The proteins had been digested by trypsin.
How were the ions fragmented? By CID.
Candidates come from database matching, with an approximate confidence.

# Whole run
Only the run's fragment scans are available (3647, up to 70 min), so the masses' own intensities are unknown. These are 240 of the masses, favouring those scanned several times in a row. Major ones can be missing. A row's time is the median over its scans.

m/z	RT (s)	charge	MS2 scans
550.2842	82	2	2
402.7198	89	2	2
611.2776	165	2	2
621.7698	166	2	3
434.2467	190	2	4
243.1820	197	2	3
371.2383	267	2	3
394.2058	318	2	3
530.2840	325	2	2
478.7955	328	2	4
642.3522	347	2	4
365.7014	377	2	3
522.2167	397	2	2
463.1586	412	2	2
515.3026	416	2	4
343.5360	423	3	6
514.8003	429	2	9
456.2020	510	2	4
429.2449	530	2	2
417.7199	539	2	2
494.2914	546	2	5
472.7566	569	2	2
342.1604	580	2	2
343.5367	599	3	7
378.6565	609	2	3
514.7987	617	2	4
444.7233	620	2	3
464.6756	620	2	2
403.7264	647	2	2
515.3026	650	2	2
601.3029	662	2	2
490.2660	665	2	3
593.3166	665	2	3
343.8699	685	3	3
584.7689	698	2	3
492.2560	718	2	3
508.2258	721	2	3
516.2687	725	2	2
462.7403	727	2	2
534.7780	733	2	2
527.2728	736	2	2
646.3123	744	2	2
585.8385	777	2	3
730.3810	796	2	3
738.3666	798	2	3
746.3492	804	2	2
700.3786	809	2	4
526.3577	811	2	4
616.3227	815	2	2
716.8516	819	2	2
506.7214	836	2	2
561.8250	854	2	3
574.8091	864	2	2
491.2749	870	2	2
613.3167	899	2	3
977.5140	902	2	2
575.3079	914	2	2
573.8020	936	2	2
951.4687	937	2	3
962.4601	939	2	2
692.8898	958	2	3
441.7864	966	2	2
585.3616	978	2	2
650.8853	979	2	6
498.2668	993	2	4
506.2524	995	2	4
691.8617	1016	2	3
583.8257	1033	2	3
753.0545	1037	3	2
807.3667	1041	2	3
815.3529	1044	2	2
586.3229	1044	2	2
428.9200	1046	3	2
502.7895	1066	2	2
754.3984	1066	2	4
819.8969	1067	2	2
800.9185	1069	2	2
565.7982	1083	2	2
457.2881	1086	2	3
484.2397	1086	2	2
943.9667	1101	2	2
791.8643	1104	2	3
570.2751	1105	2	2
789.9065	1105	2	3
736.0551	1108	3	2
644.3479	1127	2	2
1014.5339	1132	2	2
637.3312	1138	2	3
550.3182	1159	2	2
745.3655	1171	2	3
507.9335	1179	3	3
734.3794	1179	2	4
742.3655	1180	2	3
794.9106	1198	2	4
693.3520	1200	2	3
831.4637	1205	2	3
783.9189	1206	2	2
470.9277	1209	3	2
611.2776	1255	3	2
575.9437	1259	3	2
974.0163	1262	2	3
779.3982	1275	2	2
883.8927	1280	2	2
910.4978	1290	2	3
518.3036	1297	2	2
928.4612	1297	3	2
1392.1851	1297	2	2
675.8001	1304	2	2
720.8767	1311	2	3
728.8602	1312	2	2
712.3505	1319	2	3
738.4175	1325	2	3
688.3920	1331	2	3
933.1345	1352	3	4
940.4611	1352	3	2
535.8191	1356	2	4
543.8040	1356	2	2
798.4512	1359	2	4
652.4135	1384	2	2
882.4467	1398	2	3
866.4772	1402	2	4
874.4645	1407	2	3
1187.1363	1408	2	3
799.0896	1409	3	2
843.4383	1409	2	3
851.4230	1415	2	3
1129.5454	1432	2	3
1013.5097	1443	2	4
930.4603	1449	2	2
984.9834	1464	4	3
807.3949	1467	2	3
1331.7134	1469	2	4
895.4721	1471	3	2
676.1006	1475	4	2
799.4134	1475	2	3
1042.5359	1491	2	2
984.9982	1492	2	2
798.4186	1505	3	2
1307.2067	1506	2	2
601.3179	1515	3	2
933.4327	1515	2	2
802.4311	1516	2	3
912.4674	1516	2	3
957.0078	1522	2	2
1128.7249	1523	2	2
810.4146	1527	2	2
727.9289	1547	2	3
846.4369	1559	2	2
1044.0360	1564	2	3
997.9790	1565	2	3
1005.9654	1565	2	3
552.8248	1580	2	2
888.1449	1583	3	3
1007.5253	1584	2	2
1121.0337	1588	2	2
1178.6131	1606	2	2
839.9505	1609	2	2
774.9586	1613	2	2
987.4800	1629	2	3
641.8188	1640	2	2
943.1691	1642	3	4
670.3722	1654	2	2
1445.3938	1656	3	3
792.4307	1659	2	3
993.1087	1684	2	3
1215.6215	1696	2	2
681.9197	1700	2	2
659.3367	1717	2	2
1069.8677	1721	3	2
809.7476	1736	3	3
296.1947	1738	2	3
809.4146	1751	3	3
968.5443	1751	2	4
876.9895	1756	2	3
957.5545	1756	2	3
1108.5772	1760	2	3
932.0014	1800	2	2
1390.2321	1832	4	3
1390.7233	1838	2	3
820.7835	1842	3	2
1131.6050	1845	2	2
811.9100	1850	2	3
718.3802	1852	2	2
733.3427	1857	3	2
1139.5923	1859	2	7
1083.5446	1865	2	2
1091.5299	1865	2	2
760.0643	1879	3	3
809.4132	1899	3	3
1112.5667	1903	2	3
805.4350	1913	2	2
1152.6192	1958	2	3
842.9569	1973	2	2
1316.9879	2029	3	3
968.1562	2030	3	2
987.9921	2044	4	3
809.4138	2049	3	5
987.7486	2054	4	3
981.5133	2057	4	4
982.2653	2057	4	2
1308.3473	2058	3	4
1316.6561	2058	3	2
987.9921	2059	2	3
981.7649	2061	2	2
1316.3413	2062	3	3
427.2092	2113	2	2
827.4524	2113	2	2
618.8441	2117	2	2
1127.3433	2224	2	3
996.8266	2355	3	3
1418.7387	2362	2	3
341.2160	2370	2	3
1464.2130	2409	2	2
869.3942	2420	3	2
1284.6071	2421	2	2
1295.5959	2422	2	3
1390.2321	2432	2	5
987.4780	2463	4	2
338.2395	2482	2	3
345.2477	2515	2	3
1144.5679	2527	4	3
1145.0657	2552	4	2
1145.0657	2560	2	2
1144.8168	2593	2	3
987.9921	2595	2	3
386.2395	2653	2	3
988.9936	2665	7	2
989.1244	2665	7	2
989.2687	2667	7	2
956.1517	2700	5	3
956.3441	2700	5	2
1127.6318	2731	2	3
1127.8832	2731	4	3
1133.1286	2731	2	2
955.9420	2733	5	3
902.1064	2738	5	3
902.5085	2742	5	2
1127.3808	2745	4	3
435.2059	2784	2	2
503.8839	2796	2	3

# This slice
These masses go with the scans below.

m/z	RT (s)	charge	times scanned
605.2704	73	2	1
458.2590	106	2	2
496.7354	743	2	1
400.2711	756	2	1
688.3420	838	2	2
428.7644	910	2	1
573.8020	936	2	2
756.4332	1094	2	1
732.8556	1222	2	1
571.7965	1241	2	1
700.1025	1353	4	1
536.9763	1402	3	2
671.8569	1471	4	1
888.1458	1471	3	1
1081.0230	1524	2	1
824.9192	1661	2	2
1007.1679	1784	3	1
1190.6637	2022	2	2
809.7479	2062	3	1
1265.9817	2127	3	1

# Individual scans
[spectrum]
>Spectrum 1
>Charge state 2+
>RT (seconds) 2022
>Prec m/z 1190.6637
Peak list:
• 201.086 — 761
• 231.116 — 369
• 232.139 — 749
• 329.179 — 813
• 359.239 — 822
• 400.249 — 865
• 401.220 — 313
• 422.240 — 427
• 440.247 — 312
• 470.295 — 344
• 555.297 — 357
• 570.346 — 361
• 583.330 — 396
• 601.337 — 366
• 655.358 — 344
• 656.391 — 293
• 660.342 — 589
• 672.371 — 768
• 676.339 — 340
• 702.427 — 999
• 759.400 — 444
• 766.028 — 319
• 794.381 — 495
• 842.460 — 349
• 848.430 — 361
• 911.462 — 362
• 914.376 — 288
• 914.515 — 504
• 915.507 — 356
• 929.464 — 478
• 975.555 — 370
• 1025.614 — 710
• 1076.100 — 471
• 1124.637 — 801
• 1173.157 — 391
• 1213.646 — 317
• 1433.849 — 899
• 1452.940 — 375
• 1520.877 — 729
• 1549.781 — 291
Matches: {"MVTVGIASTSPVLPLPDVMLLAR": "99%"}
Peak identities:
- y6, 702.427
- y13, 1433.849
- y3, 359.239
- internal-GIAS, 329.179
- y10, 1124.637
- b7, 672.371
- y14, 1520.877
- y8, 914.515
- b10-H2O, 929.464
- b8, 759.400
- b6-H2O, 583.330
- y19(2+), 975.555
- b2, 231.116
- b6, 601.337
- b9-H2O, 842.460

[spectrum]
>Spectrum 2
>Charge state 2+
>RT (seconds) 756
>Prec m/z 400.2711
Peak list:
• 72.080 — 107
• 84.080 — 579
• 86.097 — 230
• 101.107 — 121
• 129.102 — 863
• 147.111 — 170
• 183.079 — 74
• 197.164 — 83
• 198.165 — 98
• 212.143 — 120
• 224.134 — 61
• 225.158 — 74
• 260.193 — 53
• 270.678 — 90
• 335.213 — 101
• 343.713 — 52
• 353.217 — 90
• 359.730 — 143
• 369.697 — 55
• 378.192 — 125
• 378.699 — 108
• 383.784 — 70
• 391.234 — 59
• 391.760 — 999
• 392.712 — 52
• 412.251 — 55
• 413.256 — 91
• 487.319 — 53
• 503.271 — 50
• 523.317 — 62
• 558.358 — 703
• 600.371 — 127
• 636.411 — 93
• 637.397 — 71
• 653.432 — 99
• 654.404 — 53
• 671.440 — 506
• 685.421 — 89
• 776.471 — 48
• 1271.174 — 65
Matches: {"KLAVQLK": "85%"}
Peak identities:
- precursor-NH3(2+), 391.760
- y1-H2O, 129.102
- y5, 558.358
- imm K-NH3, 84.080
- y6, 671.440
- imm L/I, 86.097
- y1, 147.111
- a1, 101.107
- imm V, 72.080
- b6, 653.432
- b6-NH3, 636.411
- b5(2+), 270.678
- b2-NH3, 225.158
- b5-NH3, 523.317
- internal-LAVQ, 412.251
- y6-NH3, 654.404
- y4, 487.319
- y2, 260.193

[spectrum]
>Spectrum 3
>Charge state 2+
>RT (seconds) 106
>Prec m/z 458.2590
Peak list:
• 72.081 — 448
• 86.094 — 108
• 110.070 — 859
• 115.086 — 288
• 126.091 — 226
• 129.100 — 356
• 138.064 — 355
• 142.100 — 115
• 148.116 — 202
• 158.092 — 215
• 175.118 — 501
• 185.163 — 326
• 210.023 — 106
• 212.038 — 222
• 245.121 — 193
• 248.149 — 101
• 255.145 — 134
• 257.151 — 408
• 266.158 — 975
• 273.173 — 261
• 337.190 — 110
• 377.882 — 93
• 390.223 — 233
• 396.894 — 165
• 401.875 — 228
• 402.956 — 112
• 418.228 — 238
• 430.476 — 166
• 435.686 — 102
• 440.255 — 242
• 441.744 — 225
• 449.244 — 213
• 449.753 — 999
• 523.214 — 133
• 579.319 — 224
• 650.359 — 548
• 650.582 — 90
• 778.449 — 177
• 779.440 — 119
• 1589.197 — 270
Matches: {"HKAFAVSR": "99%"}
Peak identities:
- b2, 266.158
- imm H, 110.070
- y6, 650.359
- y1, 175.118
- imm V, 72.081
- y5, 579.319
- y1-NH3, 158.092
- y2-NH3, 245.121
- y7, 778.449
- b3, 337.190
- b2-H2O, 248.149

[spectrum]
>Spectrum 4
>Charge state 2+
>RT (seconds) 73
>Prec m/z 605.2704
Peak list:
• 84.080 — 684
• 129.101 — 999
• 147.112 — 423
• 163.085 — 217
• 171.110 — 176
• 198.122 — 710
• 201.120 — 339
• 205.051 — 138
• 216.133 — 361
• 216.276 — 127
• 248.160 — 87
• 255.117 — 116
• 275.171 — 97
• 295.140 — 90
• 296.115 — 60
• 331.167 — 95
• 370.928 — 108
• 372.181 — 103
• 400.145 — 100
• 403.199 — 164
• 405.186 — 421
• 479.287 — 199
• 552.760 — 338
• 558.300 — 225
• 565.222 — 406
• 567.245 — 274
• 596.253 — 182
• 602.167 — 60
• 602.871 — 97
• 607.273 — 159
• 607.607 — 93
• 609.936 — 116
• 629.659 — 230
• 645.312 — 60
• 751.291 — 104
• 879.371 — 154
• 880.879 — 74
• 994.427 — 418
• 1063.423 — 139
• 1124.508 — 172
Matches: {"SKDLNSC(+57.02)EEK": "90%"}
Peak identities:
- y1-H2O, 129.101
- b2-H2O, 198.122
- imm K-NH3, 84.080
- y1, 147.112
- y8, 994.427
- y4, 565.222
- b2, 216.133
- y9-H2O(2+), 552.760
- precursor-H2O(2+), 596.253
- y7, 879.371
- b9, 1063.423
- b3, 331.167
- b6, 645.312

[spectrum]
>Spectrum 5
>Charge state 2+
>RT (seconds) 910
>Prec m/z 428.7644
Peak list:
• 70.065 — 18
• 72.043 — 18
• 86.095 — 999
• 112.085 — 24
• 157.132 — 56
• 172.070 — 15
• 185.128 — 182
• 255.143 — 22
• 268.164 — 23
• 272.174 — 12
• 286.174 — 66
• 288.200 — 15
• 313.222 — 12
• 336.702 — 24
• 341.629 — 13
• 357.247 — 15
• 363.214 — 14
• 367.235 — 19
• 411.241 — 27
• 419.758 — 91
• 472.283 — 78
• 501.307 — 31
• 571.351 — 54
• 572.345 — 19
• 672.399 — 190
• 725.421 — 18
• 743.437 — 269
Matches: {"LTVASLPR": "50%", "LTAVSLPR": "35%"}
Peak identities (first sequence):
- imm L/I, 86.095
- y7, 743.437
- precursor-H2O(2+), 419.758
- b5, 472.283
- y2-NH3, 255.143
- b4-H2O, 367.235
- imm P, 70.065
- y7-H2O, 725.421
- y7-H2O(2+), 363.214
- y2, 272.174

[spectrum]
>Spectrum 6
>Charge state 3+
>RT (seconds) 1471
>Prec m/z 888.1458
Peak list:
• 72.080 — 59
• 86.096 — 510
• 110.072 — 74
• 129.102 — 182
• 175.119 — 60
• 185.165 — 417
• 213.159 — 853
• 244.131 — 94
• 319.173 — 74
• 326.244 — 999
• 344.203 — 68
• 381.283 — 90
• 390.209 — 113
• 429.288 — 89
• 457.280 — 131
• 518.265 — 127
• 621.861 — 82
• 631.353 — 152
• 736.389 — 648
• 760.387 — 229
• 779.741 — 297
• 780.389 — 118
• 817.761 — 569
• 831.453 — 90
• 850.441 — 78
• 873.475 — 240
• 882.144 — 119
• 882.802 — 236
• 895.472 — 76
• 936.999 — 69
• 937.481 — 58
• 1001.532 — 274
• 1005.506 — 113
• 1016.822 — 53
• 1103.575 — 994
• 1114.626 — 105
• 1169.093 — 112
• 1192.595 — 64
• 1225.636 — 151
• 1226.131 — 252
Matches: {"IVLMPVHTDADIDKIQLEIQAGSR": "99%"}
Peak identities:
- b3, 326.244
- y20(2+), 1103.575
- b2, 213.159
- imm L/I, 86.096
- a2, 185.165
- y9, 1001.532
- y22(2+) 13C, 1226.131
- y8, 873.475
- y7, 760.387
- y6, 631.353
- y22(2+), 1225.636
- b4, 457.280
- y5, 518.265
- precursor-H2O(3+), 882.144
- y18(2+), 1005.506
- y4, 390.209
- y21(2+), 1169.093
- y10, 1114.626
- b15(2+), 831.453
- a4, 429.288
- y11(2+), 621.861
- b16(2+), 895.472
- imm H, 110.072
- y3, 319.173
- y17(2+), 936.999
- b11, 1192.595
- y1, 175.119
- imm V, 72.080

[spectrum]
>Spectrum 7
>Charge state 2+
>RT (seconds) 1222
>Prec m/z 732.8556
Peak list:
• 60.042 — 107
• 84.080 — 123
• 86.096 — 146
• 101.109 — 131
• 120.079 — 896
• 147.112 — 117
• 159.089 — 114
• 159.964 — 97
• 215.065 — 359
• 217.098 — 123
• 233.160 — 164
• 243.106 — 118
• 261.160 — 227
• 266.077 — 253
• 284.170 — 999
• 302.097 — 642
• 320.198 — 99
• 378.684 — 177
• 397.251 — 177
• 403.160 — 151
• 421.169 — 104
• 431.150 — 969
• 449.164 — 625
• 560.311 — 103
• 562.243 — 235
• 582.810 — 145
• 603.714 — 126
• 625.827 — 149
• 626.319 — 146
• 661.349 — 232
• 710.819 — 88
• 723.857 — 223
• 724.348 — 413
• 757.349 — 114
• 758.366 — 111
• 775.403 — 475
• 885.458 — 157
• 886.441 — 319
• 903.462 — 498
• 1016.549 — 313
Matches: {"(+27.99)-DASFIQNTYLHK": "90%"}
Peak identities:
- y2, 284.170
- b4-H2O, 431.150
- imm F, 120.079
- b3, 302.097
- b4, 449.164
- y7, 903.462
- y6, 775.403
- precursor-NH3(2+), 724.348
- b2, 215.065
- y7-NH3, 886.441
- y8, 1016.549
- b5, 562.243
- y11(2+), 661.349
- internal-FI, 261.160
- precursor-H2O(2+), 723.857
- y3, 397.251
- y7-H2O, 885.458
- y10(2+), 625.827
- imm L/I, 86.096
- imm K-NH3, 84.080
- internal-QN, 243.106
- y1, 147.112
- a4, 421.169
- y4, 560.311

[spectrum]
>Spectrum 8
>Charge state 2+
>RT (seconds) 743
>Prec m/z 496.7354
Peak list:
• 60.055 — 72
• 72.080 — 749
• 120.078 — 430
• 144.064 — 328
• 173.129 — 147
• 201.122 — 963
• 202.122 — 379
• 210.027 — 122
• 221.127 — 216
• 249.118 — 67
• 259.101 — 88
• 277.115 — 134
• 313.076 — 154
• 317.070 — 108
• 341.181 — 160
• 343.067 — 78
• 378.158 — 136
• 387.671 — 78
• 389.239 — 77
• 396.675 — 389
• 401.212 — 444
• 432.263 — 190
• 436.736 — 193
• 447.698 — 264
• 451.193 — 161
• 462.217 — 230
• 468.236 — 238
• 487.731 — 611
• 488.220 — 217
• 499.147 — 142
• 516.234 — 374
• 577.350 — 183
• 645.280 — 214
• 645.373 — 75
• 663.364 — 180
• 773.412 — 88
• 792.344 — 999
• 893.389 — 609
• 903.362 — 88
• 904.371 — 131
Matches: {"VTFEDPER": "99%"}
Peak identities:
- y6, 792.344
- b2, 201.122
- imm V, 72.080
- precursor-H2O(2+), 487.731
- y7, 893.389
- y3, 401.212
- imm F, 120.078
- y6(2+), 396.675
- y4, 516.234
- precursor-NH3(2+), 488.220
- internal-TF-CO, 221.127
- y5, 645.280
- a2, 173.129
- internal-FE, 277.115
- y6-H2O(2+), 387.671
- internal-TF, 249.118

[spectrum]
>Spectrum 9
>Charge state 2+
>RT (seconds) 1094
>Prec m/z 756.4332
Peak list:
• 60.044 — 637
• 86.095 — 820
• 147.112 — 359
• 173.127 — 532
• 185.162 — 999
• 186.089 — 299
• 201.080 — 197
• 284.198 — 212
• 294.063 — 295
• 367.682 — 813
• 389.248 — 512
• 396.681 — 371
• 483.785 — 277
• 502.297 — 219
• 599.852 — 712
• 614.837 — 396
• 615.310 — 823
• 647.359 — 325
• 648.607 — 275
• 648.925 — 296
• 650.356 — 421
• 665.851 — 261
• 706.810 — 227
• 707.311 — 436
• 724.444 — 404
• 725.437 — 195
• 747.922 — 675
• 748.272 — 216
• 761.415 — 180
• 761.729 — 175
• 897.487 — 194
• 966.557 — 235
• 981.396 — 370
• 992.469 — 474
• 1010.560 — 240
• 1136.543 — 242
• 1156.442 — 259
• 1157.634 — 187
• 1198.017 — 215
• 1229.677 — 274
Matches: {"VLAAFLHGISNNKK": "99%"}
Peak identities:
- a2, 185.162
- imm L/I, 86.095
- precursor-NH3(2+), 747.922
- imm S, 60.044
- y3, 389.248
- y12(2+), 650.356
- y11(2+), 614.837
- y1, 147.112
- y9, 1010.560
- b5, 502.297
- b3, 284.198
- y8, 897.487
- y10, 1157.634

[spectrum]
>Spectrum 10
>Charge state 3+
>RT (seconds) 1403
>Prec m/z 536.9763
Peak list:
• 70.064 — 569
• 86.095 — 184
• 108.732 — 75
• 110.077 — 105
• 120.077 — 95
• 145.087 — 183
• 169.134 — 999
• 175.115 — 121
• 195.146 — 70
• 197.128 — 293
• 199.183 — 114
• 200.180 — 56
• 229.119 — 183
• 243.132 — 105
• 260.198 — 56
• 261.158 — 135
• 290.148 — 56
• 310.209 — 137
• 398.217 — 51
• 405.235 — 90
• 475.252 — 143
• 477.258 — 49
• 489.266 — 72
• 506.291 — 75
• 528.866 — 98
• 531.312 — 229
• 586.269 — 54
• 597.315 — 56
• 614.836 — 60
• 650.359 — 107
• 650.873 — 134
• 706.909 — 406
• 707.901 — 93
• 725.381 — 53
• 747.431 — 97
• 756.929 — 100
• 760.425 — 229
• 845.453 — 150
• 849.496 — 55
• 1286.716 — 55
Matches: {"PVLAAFLHGISNNKK": "55%"}
Peak identities:
- a2, 169.134
- imm P, 70.064
- y13(2+), 706.909
- b2, 197.128
- precursor-NH3(3+), 531.312
- y7, 760.425
- imm L/I, 86.095
- b3, 310.209
- internal-FL, 261.158
- y12(2+), 650.359
- y14-H2O(2+), 747.431
- y11(2+), 614.836
- internal-AAF, 290.148
- b8, 849.496
- internal-FLH, 398.217

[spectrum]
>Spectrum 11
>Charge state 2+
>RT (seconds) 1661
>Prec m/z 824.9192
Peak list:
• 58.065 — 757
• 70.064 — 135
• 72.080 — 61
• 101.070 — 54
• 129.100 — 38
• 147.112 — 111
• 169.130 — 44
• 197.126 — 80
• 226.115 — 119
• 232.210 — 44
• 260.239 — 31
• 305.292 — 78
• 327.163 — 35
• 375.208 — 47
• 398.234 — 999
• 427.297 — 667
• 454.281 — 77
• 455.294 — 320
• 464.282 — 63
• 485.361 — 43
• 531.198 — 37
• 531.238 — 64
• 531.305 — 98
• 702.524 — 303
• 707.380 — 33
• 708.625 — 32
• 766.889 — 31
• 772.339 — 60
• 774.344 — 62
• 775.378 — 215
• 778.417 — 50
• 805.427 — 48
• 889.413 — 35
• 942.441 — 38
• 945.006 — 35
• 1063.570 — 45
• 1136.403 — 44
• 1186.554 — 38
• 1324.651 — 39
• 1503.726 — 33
Matches: {"VPQTC(+57.02)WVAGWGFLK": "99%"}
Peak identities:
- y13(2+), 775.378
- imm P, 70.064
- y1, 147.112
- b2, 197.126
- y4, 464.282
- imm V, 72.080
- b6, 772.339
- imm Q, 101.070
- y7, 778.417
- y9, 1063.570
- a2, 169.130
- y11, 1324.651
- b8, 942.441
- y1-H2O, 129.100
- y6, 707.380

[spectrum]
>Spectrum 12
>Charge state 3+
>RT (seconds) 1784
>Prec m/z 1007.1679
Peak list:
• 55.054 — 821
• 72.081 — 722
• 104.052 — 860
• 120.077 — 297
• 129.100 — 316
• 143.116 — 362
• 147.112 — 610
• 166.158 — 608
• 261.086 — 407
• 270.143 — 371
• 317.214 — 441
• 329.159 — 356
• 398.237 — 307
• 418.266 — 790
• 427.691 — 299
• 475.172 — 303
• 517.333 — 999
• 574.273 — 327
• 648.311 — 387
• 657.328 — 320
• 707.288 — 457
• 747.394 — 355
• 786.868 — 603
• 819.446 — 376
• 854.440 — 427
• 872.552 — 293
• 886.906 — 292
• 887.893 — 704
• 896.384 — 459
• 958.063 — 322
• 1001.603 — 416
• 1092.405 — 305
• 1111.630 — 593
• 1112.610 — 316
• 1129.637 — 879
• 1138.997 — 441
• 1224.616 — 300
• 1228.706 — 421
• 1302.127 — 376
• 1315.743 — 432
Matches: {"QFAAIHAEAPEFMEMSVEQEILVTGIK isolated at M+1": "90%"}
Peak identities:
- y5, 517.333
- y10, 1129.637
- imm M, 104.052
- y4, 418.266
- imm V, 72.081
- y1, 147.112
- b14(2+), 786.868
- y10-H2O, 1111.630
- y3, 317.214
- y12, 1315.743
- y11, 1228.706
- b12-NH3(2+), 648.311
- b3-H2O, 329.159
- b11-H2O(2+), 574.273
- y10-NH3, 1112.610
- y8, 872.552
- b16-H2O(2+), 886.906

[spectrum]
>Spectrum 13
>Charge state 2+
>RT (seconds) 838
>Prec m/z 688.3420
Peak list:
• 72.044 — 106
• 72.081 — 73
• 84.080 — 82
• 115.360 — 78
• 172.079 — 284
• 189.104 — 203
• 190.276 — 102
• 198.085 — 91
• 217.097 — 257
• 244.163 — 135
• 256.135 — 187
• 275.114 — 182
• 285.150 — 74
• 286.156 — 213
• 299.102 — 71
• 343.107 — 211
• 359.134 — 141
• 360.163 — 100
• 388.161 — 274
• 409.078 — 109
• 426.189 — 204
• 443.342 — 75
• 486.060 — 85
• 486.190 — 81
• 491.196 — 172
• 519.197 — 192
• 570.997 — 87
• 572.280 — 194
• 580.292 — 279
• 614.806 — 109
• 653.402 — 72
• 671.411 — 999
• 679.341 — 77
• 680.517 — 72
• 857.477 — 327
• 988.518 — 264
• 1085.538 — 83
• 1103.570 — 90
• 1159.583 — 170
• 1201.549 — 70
Matches: {"CIGNMGEPASLKR": "80%"}
Peak identities:
- y6, 671.411
- y8, 857.477
- y11(2+), 580.292
- b4, 388.161
- y9, 988.518
- b2, 217.097
- a2, 189.104
- b5, 519.197
- y11, 1159.583
- a4, 360.163
- y10-NH3, 1085.538
- imm K-NH3, 84.080
- precursor-H2O(2+), 679.341
- internal-IGN, 285.150
- y6-H2O, 653.402
- b12, 1201.549

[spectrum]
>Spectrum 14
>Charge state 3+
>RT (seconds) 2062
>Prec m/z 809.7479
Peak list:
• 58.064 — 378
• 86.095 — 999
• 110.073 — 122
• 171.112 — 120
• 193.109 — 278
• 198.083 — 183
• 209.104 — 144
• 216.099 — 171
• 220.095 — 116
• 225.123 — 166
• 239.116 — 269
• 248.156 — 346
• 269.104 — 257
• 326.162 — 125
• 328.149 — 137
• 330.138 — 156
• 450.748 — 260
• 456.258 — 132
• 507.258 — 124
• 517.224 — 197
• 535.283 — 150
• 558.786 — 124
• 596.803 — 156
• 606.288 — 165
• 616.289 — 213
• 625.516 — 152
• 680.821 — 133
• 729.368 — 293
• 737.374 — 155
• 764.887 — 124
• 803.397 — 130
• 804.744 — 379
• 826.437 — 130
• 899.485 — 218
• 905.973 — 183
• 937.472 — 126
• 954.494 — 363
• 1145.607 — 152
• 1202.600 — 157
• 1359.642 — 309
Matches: {"HMTFVIGINTNMIQAGLEAHTK isolated at M+1": "90%"}
Peak identities:
- imm L/I, 86.095
- y9, 954.494
- y2, 248.156
- b12, 1359.642
- b6, 729.368
- y3(2+), 193.109
- b2, 269.104
- b8, 899.485
- b5, 616.289
- b4, 517.224
- y17(2+), 905.973
- b11-NH3(2+), 606.288
- internal-NTN, 330.138
- internal-AH, 209.104
- y4, 456.258
- y8, 826.437
- precursor-H2O(3+), 803.397
- y9-NH3, 937.472
- b9(2+), 507.258
- imm H, 110.073
- internal-IG, 171.112

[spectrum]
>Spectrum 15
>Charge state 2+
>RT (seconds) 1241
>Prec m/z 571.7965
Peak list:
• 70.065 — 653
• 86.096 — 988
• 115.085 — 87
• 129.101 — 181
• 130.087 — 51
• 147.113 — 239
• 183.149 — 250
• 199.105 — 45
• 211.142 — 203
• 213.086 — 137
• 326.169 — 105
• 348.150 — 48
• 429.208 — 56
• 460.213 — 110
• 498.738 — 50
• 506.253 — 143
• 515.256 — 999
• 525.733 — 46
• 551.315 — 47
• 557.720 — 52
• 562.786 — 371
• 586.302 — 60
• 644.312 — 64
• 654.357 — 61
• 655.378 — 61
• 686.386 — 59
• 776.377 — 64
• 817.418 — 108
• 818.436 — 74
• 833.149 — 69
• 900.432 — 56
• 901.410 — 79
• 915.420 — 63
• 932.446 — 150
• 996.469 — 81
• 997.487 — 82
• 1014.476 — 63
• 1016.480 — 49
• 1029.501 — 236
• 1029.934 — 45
Matches: unidentified

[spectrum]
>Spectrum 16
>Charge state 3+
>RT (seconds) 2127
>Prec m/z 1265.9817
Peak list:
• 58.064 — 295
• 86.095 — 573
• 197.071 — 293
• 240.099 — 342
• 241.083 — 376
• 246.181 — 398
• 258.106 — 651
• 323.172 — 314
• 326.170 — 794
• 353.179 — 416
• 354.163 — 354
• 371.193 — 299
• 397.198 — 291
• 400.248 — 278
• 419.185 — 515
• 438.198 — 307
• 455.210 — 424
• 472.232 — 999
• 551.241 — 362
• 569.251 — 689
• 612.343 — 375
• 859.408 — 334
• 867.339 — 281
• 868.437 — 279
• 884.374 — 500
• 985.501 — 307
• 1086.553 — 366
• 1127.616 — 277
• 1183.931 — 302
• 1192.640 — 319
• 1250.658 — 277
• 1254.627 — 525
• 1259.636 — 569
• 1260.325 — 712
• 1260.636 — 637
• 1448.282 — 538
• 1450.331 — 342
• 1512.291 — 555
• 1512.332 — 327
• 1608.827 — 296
Matches: {"QELTNWEIAQTVLVALHSSSPTQEVMEEATLIVK isolated at M+1": "35%", "QELTN(+0.98)WEIAQTVLVALHSSSPTQEVMEEATLIVK": "5%", "QELTNWEIAQ(+0.98)TVLVALHSSSPTQEVMEEATLIVK": "5%", "QELTNWEIAQTVLVALHSSSPTQ(+0.98)EVMEEATLIVK": "5%"}
Peak identities (first sequence):
- b4, 472.232
- b5-NH3, 569.251
- b2, 258.106
- imm L/I, 86.095
- precursor-H2O(3+), 1259.636
- y28(2+), 1512.291
- b7-NH3, 884.374
- b4-NH3, 455.210
- b3-H2O, 353.179
- y2, 246.181
- b2-NH3, 241.083
- b3-NH3, 354.163
- b2-H2O, 240.099
- b3, 371.193
- b14-NH3, 1608.827

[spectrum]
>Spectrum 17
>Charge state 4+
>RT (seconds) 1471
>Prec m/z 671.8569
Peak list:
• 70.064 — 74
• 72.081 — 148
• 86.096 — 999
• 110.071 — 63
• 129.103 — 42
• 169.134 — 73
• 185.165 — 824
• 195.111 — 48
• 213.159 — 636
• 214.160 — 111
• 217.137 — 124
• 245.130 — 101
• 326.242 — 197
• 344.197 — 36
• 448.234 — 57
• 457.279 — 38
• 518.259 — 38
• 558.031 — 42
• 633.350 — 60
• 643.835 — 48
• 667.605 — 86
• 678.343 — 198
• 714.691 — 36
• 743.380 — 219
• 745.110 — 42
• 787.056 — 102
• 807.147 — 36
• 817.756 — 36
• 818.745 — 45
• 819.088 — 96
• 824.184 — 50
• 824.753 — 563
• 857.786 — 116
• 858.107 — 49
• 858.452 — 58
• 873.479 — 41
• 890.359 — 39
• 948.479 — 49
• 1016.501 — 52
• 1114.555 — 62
Matches: {"IVLMPVHTDADIDKIQLEIQAGSR, carrying a sodium ion in place of a proton (+21.982 Da) at an undetermined site": "40%"}
Peak identities:
- imm L/I, 86.096
- a2, 185.165
- b2, 213.159
- y22(3+), 824.753
- y20(3+), 743.380
- b3, 326.242
- imm V, 72.081
- internal-LM-CO, 217.137
- y23(3+), 857.786
- y21(3+), 787.056
- internal-LM, 245.130
- precursor-NH3(4+), 667.605
- imm P, 70.064
- imm H, 110.071
- y20(2+), 1114.555
- y8(2+), 448.234
- y18(2+), 1016.501
- b4, 457.279
- y5, 518.259
- internal-VLM, 344.197

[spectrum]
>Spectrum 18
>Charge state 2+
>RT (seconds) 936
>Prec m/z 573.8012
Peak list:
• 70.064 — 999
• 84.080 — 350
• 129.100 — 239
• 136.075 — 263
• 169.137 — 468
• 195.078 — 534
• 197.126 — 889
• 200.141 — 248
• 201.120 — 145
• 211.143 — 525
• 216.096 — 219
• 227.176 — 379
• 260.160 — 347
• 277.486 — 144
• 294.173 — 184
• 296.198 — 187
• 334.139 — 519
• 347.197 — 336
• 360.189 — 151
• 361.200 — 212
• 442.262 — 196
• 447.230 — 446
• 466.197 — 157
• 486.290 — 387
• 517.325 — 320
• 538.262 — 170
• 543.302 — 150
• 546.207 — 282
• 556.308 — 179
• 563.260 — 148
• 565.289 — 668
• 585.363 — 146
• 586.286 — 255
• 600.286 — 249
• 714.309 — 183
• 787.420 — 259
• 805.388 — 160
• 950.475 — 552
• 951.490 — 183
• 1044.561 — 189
Matches: {"PVYSDVPIEK": "98%"}
Peak identities:
- imm P, 70.064
- b2, 197.126
- precursor-NH3(2+), 565.289
- y8, 950.475
- internal-PI, 211.143
- a2, 169.137
- b4, 447.230
- y4, 486.290
- imm K-NH3, 84.080
- imm Y, 136.075
- y7, 787.420
- b3, 360.189
- y5, 585.363

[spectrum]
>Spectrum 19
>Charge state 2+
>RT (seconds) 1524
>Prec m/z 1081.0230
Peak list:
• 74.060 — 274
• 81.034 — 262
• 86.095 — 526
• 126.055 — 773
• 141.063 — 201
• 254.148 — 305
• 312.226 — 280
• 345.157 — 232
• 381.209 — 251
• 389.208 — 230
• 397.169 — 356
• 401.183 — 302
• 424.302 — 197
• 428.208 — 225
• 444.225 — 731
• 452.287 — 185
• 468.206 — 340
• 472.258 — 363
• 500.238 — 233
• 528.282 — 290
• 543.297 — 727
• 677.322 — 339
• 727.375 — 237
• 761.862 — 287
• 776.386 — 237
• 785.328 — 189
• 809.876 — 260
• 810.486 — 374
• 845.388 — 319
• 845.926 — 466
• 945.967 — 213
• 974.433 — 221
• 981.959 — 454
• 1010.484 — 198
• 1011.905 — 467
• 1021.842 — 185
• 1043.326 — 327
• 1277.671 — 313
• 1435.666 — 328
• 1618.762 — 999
Matches: {"VVIC(+57.02)APSPDAPMFVMGVNEK": "90%"}
Peak identities:
- y15, 1618.762
- internal-VIC(+57.02)A, 444.225
- b5, 543.297
- imm L/I, 86.095
- y18(2+), 981.959
- b4, 472.258
- internal-PSPD, 397.169
- internal-PSPDA, 468.206
- y6, 677.322
- y16(2+), 845.388
- y5-H2O, 528.282
- b3, 312.226
- y15(2+), 809.876
- y7, 776.386
- b7, 727.375
- internal-IC(+57.02)A, 345.157
- b10, 1010.484

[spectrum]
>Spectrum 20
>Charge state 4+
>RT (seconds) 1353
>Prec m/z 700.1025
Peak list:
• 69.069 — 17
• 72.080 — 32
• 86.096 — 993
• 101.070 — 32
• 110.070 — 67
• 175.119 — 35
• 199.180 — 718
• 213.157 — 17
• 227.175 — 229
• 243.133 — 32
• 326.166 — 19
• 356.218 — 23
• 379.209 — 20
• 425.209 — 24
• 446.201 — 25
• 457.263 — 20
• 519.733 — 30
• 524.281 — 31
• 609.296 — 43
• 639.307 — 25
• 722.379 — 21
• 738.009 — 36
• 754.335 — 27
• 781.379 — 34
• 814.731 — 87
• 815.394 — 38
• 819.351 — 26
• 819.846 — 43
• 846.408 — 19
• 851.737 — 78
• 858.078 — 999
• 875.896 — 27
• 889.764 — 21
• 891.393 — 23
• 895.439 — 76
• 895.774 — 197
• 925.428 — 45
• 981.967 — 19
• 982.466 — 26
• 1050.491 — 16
Matches: {"IIETLQHIVLNNQQDFHDDVSYR": "99%"}
Peak identities:
- imm L/I, 86.096
- a2, 199.180
- b2, 227.175
- y22(3+) 13C, 895.774
- y20(3+), 814.731
- y22(3+), 895.439
- imm H, 110.070
- y15(2+), 925.428
- y13(2+) 13C, 819.846
- y1, 175.119
- internal-IE, 243.133
- imm V, 72.080
- imm Q, 101.070
- y4, 524.281
- y8(2+), 519.733
- y14(2+), 875.896
- y6, 754.335
- y13(2+), 819.351
- y16(2+) 13C, 982.466
- y5, 639.307
- y7(2+), 446.201
- y3, 425.209
- y7, 891.393
- b3, 356.218
- b4, 457.263
- internal-LQH, 379.209
- y16(2+), 981.967
- y17(2+), 1050.491

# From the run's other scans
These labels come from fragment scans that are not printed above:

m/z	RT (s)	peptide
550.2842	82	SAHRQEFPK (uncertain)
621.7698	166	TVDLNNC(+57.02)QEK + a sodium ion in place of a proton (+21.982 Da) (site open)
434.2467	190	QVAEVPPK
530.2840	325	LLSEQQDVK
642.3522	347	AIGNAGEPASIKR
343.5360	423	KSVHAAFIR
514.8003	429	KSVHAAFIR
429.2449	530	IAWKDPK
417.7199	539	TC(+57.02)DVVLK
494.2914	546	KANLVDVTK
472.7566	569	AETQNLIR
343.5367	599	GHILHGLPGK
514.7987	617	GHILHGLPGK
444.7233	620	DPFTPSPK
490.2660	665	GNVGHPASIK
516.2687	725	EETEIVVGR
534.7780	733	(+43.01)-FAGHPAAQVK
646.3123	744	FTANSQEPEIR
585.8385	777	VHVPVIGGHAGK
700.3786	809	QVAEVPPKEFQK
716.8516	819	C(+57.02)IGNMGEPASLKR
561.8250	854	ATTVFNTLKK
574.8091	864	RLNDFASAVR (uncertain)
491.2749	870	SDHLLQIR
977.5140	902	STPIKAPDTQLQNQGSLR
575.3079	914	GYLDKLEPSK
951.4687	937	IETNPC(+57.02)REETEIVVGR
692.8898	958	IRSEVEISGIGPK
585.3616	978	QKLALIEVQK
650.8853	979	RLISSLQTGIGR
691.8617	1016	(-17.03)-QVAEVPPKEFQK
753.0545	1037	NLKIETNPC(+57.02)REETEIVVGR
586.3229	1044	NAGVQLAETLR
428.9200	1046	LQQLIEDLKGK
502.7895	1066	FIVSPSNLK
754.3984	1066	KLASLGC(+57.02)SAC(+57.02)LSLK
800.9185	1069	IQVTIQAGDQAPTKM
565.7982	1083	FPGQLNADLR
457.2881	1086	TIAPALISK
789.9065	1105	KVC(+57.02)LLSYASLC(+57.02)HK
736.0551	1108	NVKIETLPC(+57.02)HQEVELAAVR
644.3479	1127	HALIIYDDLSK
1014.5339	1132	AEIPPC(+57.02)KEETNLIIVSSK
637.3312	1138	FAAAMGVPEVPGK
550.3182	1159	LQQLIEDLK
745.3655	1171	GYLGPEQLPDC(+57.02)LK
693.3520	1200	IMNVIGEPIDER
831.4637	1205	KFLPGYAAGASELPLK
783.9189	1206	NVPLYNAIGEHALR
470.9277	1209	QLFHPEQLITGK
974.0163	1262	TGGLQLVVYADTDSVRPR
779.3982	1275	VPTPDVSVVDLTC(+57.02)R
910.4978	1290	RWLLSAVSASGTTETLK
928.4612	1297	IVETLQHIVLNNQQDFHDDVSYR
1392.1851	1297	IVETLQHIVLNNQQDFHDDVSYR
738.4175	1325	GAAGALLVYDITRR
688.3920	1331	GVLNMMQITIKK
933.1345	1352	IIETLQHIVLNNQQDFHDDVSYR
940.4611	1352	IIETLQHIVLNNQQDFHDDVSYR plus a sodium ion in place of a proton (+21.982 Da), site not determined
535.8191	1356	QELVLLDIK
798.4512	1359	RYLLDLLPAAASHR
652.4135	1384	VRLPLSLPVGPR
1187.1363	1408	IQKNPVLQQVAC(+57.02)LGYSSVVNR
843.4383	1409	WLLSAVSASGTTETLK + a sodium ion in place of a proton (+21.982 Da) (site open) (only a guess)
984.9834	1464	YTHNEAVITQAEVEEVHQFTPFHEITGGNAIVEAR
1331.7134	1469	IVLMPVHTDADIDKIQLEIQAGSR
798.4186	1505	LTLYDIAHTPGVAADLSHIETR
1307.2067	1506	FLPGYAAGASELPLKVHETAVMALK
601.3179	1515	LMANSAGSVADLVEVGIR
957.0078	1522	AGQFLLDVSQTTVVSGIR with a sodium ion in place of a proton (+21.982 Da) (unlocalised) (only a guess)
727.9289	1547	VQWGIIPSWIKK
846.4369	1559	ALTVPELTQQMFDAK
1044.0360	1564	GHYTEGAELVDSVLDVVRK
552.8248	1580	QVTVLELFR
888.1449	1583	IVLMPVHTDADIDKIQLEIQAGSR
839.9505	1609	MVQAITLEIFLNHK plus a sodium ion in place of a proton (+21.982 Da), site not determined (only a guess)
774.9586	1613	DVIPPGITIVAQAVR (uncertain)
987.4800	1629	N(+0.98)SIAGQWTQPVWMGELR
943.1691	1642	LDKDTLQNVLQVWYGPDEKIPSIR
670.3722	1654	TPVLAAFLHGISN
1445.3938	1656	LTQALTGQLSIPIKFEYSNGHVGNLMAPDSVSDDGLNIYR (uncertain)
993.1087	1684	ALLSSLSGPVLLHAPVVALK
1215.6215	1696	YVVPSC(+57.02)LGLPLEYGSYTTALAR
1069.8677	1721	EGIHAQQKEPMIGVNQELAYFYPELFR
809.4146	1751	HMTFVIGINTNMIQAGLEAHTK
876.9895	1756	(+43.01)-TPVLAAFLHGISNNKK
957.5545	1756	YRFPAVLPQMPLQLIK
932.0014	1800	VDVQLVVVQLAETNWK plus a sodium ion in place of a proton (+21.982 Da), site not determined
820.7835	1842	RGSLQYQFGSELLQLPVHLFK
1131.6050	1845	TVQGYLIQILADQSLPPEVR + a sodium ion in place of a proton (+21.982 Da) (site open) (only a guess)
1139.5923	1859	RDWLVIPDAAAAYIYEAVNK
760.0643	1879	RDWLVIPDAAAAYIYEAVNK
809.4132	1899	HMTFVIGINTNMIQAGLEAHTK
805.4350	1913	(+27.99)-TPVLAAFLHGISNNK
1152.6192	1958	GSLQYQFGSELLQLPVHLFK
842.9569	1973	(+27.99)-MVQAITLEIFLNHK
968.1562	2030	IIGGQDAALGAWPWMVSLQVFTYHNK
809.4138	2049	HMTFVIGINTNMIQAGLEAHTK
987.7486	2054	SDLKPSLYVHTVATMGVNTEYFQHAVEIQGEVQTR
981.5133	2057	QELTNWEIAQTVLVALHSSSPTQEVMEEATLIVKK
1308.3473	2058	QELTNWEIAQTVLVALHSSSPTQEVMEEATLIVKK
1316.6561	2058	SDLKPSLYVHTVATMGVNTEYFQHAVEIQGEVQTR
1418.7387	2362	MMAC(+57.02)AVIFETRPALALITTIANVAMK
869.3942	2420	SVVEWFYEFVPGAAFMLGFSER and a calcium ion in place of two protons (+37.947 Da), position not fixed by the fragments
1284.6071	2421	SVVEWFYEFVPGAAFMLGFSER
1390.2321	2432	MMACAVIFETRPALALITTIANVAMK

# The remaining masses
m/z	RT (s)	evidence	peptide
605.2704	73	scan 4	SKDLNSC(+57.02)EEK
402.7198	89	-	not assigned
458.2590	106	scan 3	HKAFAVSR
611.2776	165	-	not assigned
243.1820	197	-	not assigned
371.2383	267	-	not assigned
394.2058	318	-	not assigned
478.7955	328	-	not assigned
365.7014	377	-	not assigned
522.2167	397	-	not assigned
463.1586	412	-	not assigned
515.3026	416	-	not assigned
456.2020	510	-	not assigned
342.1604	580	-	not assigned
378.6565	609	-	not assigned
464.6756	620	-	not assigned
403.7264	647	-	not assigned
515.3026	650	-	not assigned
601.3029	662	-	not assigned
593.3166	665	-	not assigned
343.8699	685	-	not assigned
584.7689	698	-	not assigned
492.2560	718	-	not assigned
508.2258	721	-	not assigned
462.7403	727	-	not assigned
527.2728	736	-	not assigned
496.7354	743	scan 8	VTFEDPER
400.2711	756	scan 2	KLAVQLK
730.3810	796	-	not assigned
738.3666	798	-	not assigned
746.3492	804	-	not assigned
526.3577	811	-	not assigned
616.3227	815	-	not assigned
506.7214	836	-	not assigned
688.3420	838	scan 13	CIGNMGEPASLKR (uncertain)
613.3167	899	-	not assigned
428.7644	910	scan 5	LTVASLPR (uncertain)
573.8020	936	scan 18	PVYSDVPIEK
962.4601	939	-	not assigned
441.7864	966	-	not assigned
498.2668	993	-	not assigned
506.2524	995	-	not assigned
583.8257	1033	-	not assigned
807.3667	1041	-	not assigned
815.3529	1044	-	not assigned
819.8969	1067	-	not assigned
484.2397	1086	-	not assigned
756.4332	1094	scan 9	VLAAFLHGISNNKK
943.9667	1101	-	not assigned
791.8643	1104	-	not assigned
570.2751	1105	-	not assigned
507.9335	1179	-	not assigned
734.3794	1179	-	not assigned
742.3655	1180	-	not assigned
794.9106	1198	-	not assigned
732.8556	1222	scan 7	(+27.99)-DASFIQNTYLHK
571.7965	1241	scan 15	not assigned
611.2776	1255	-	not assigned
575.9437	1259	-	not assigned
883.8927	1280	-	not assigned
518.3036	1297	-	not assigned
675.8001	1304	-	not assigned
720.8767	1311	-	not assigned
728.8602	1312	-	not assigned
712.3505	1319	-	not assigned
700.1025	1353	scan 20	IIETLQHIVLNNQQDFHDDVSYR
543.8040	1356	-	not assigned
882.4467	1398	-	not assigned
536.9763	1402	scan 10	PVLAAFLHGISNNKK (uncertain)
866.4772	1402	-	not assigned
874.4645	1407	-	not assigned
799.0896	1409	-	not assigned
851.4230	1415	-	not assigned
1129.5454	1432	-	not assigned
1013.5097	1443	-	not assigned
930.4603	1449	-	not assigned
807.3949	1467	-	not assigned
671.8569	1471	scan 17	IVLMPVHTDADIDKIQLEIQAGSR with a sodium ion in place of a proton (+21.982 Da) (unlocalised) (only a guess)
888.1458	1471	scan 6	IVLMPVHTDADIDKIQLEIQAGSR
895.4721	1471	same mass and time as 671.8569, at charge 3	IVLMPVHTDADIDKIQLEIQAGSR, carrying a sodium ion in place of a proton (+21.982 Da) at an undetermined site (only a guess)
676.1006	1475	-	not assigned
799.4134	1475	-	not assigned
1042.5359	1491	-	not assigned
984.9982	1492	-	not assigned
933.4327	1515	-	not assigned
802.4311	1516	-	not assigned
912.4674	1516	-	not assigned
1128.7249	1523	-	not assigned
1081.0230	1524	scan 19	VVIC(+57.02)APSPDAPMFVMGVNEK
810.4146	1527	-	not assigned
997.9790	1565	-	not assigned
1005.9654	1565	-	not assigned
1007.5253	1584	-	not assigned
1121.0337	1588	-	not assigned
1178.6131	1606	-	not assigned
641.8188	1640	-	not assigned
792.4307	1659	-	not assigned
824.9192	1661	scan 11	VPQTC(+57.02)WVAGWGFLK
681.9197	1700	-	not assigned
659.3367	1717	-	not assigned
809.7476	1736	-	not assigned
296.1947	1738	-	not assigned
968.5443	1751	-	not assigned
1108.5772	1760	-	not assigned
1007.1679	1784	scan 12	QFAAIHAEAPEFMEMSVEQEILVTGIK isolated at M+1
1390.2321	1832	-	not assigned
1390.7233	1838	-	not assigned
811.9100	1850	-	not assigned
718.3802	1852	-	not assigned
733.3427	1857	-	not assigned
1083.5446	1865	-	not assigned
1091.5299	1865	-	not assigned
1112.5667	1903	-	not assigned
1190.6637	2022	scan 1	MVTVGIASTSPVLPLPDVMLLAR
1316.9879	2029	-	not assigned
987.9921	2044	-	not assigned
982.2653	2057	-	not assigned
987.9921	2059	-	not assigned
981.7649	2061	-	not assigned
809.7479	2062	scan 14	HMTFVIGINTNMIQAGLEAHTK isolated at M+1
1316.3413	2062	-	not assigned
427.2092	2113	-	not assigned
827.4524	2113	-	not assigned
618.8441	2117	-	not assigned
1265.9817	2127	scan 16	QELTNWEIAQTVLVALHSSSPTQEVMEEATLIVK isolated at M+1 (only a guess)
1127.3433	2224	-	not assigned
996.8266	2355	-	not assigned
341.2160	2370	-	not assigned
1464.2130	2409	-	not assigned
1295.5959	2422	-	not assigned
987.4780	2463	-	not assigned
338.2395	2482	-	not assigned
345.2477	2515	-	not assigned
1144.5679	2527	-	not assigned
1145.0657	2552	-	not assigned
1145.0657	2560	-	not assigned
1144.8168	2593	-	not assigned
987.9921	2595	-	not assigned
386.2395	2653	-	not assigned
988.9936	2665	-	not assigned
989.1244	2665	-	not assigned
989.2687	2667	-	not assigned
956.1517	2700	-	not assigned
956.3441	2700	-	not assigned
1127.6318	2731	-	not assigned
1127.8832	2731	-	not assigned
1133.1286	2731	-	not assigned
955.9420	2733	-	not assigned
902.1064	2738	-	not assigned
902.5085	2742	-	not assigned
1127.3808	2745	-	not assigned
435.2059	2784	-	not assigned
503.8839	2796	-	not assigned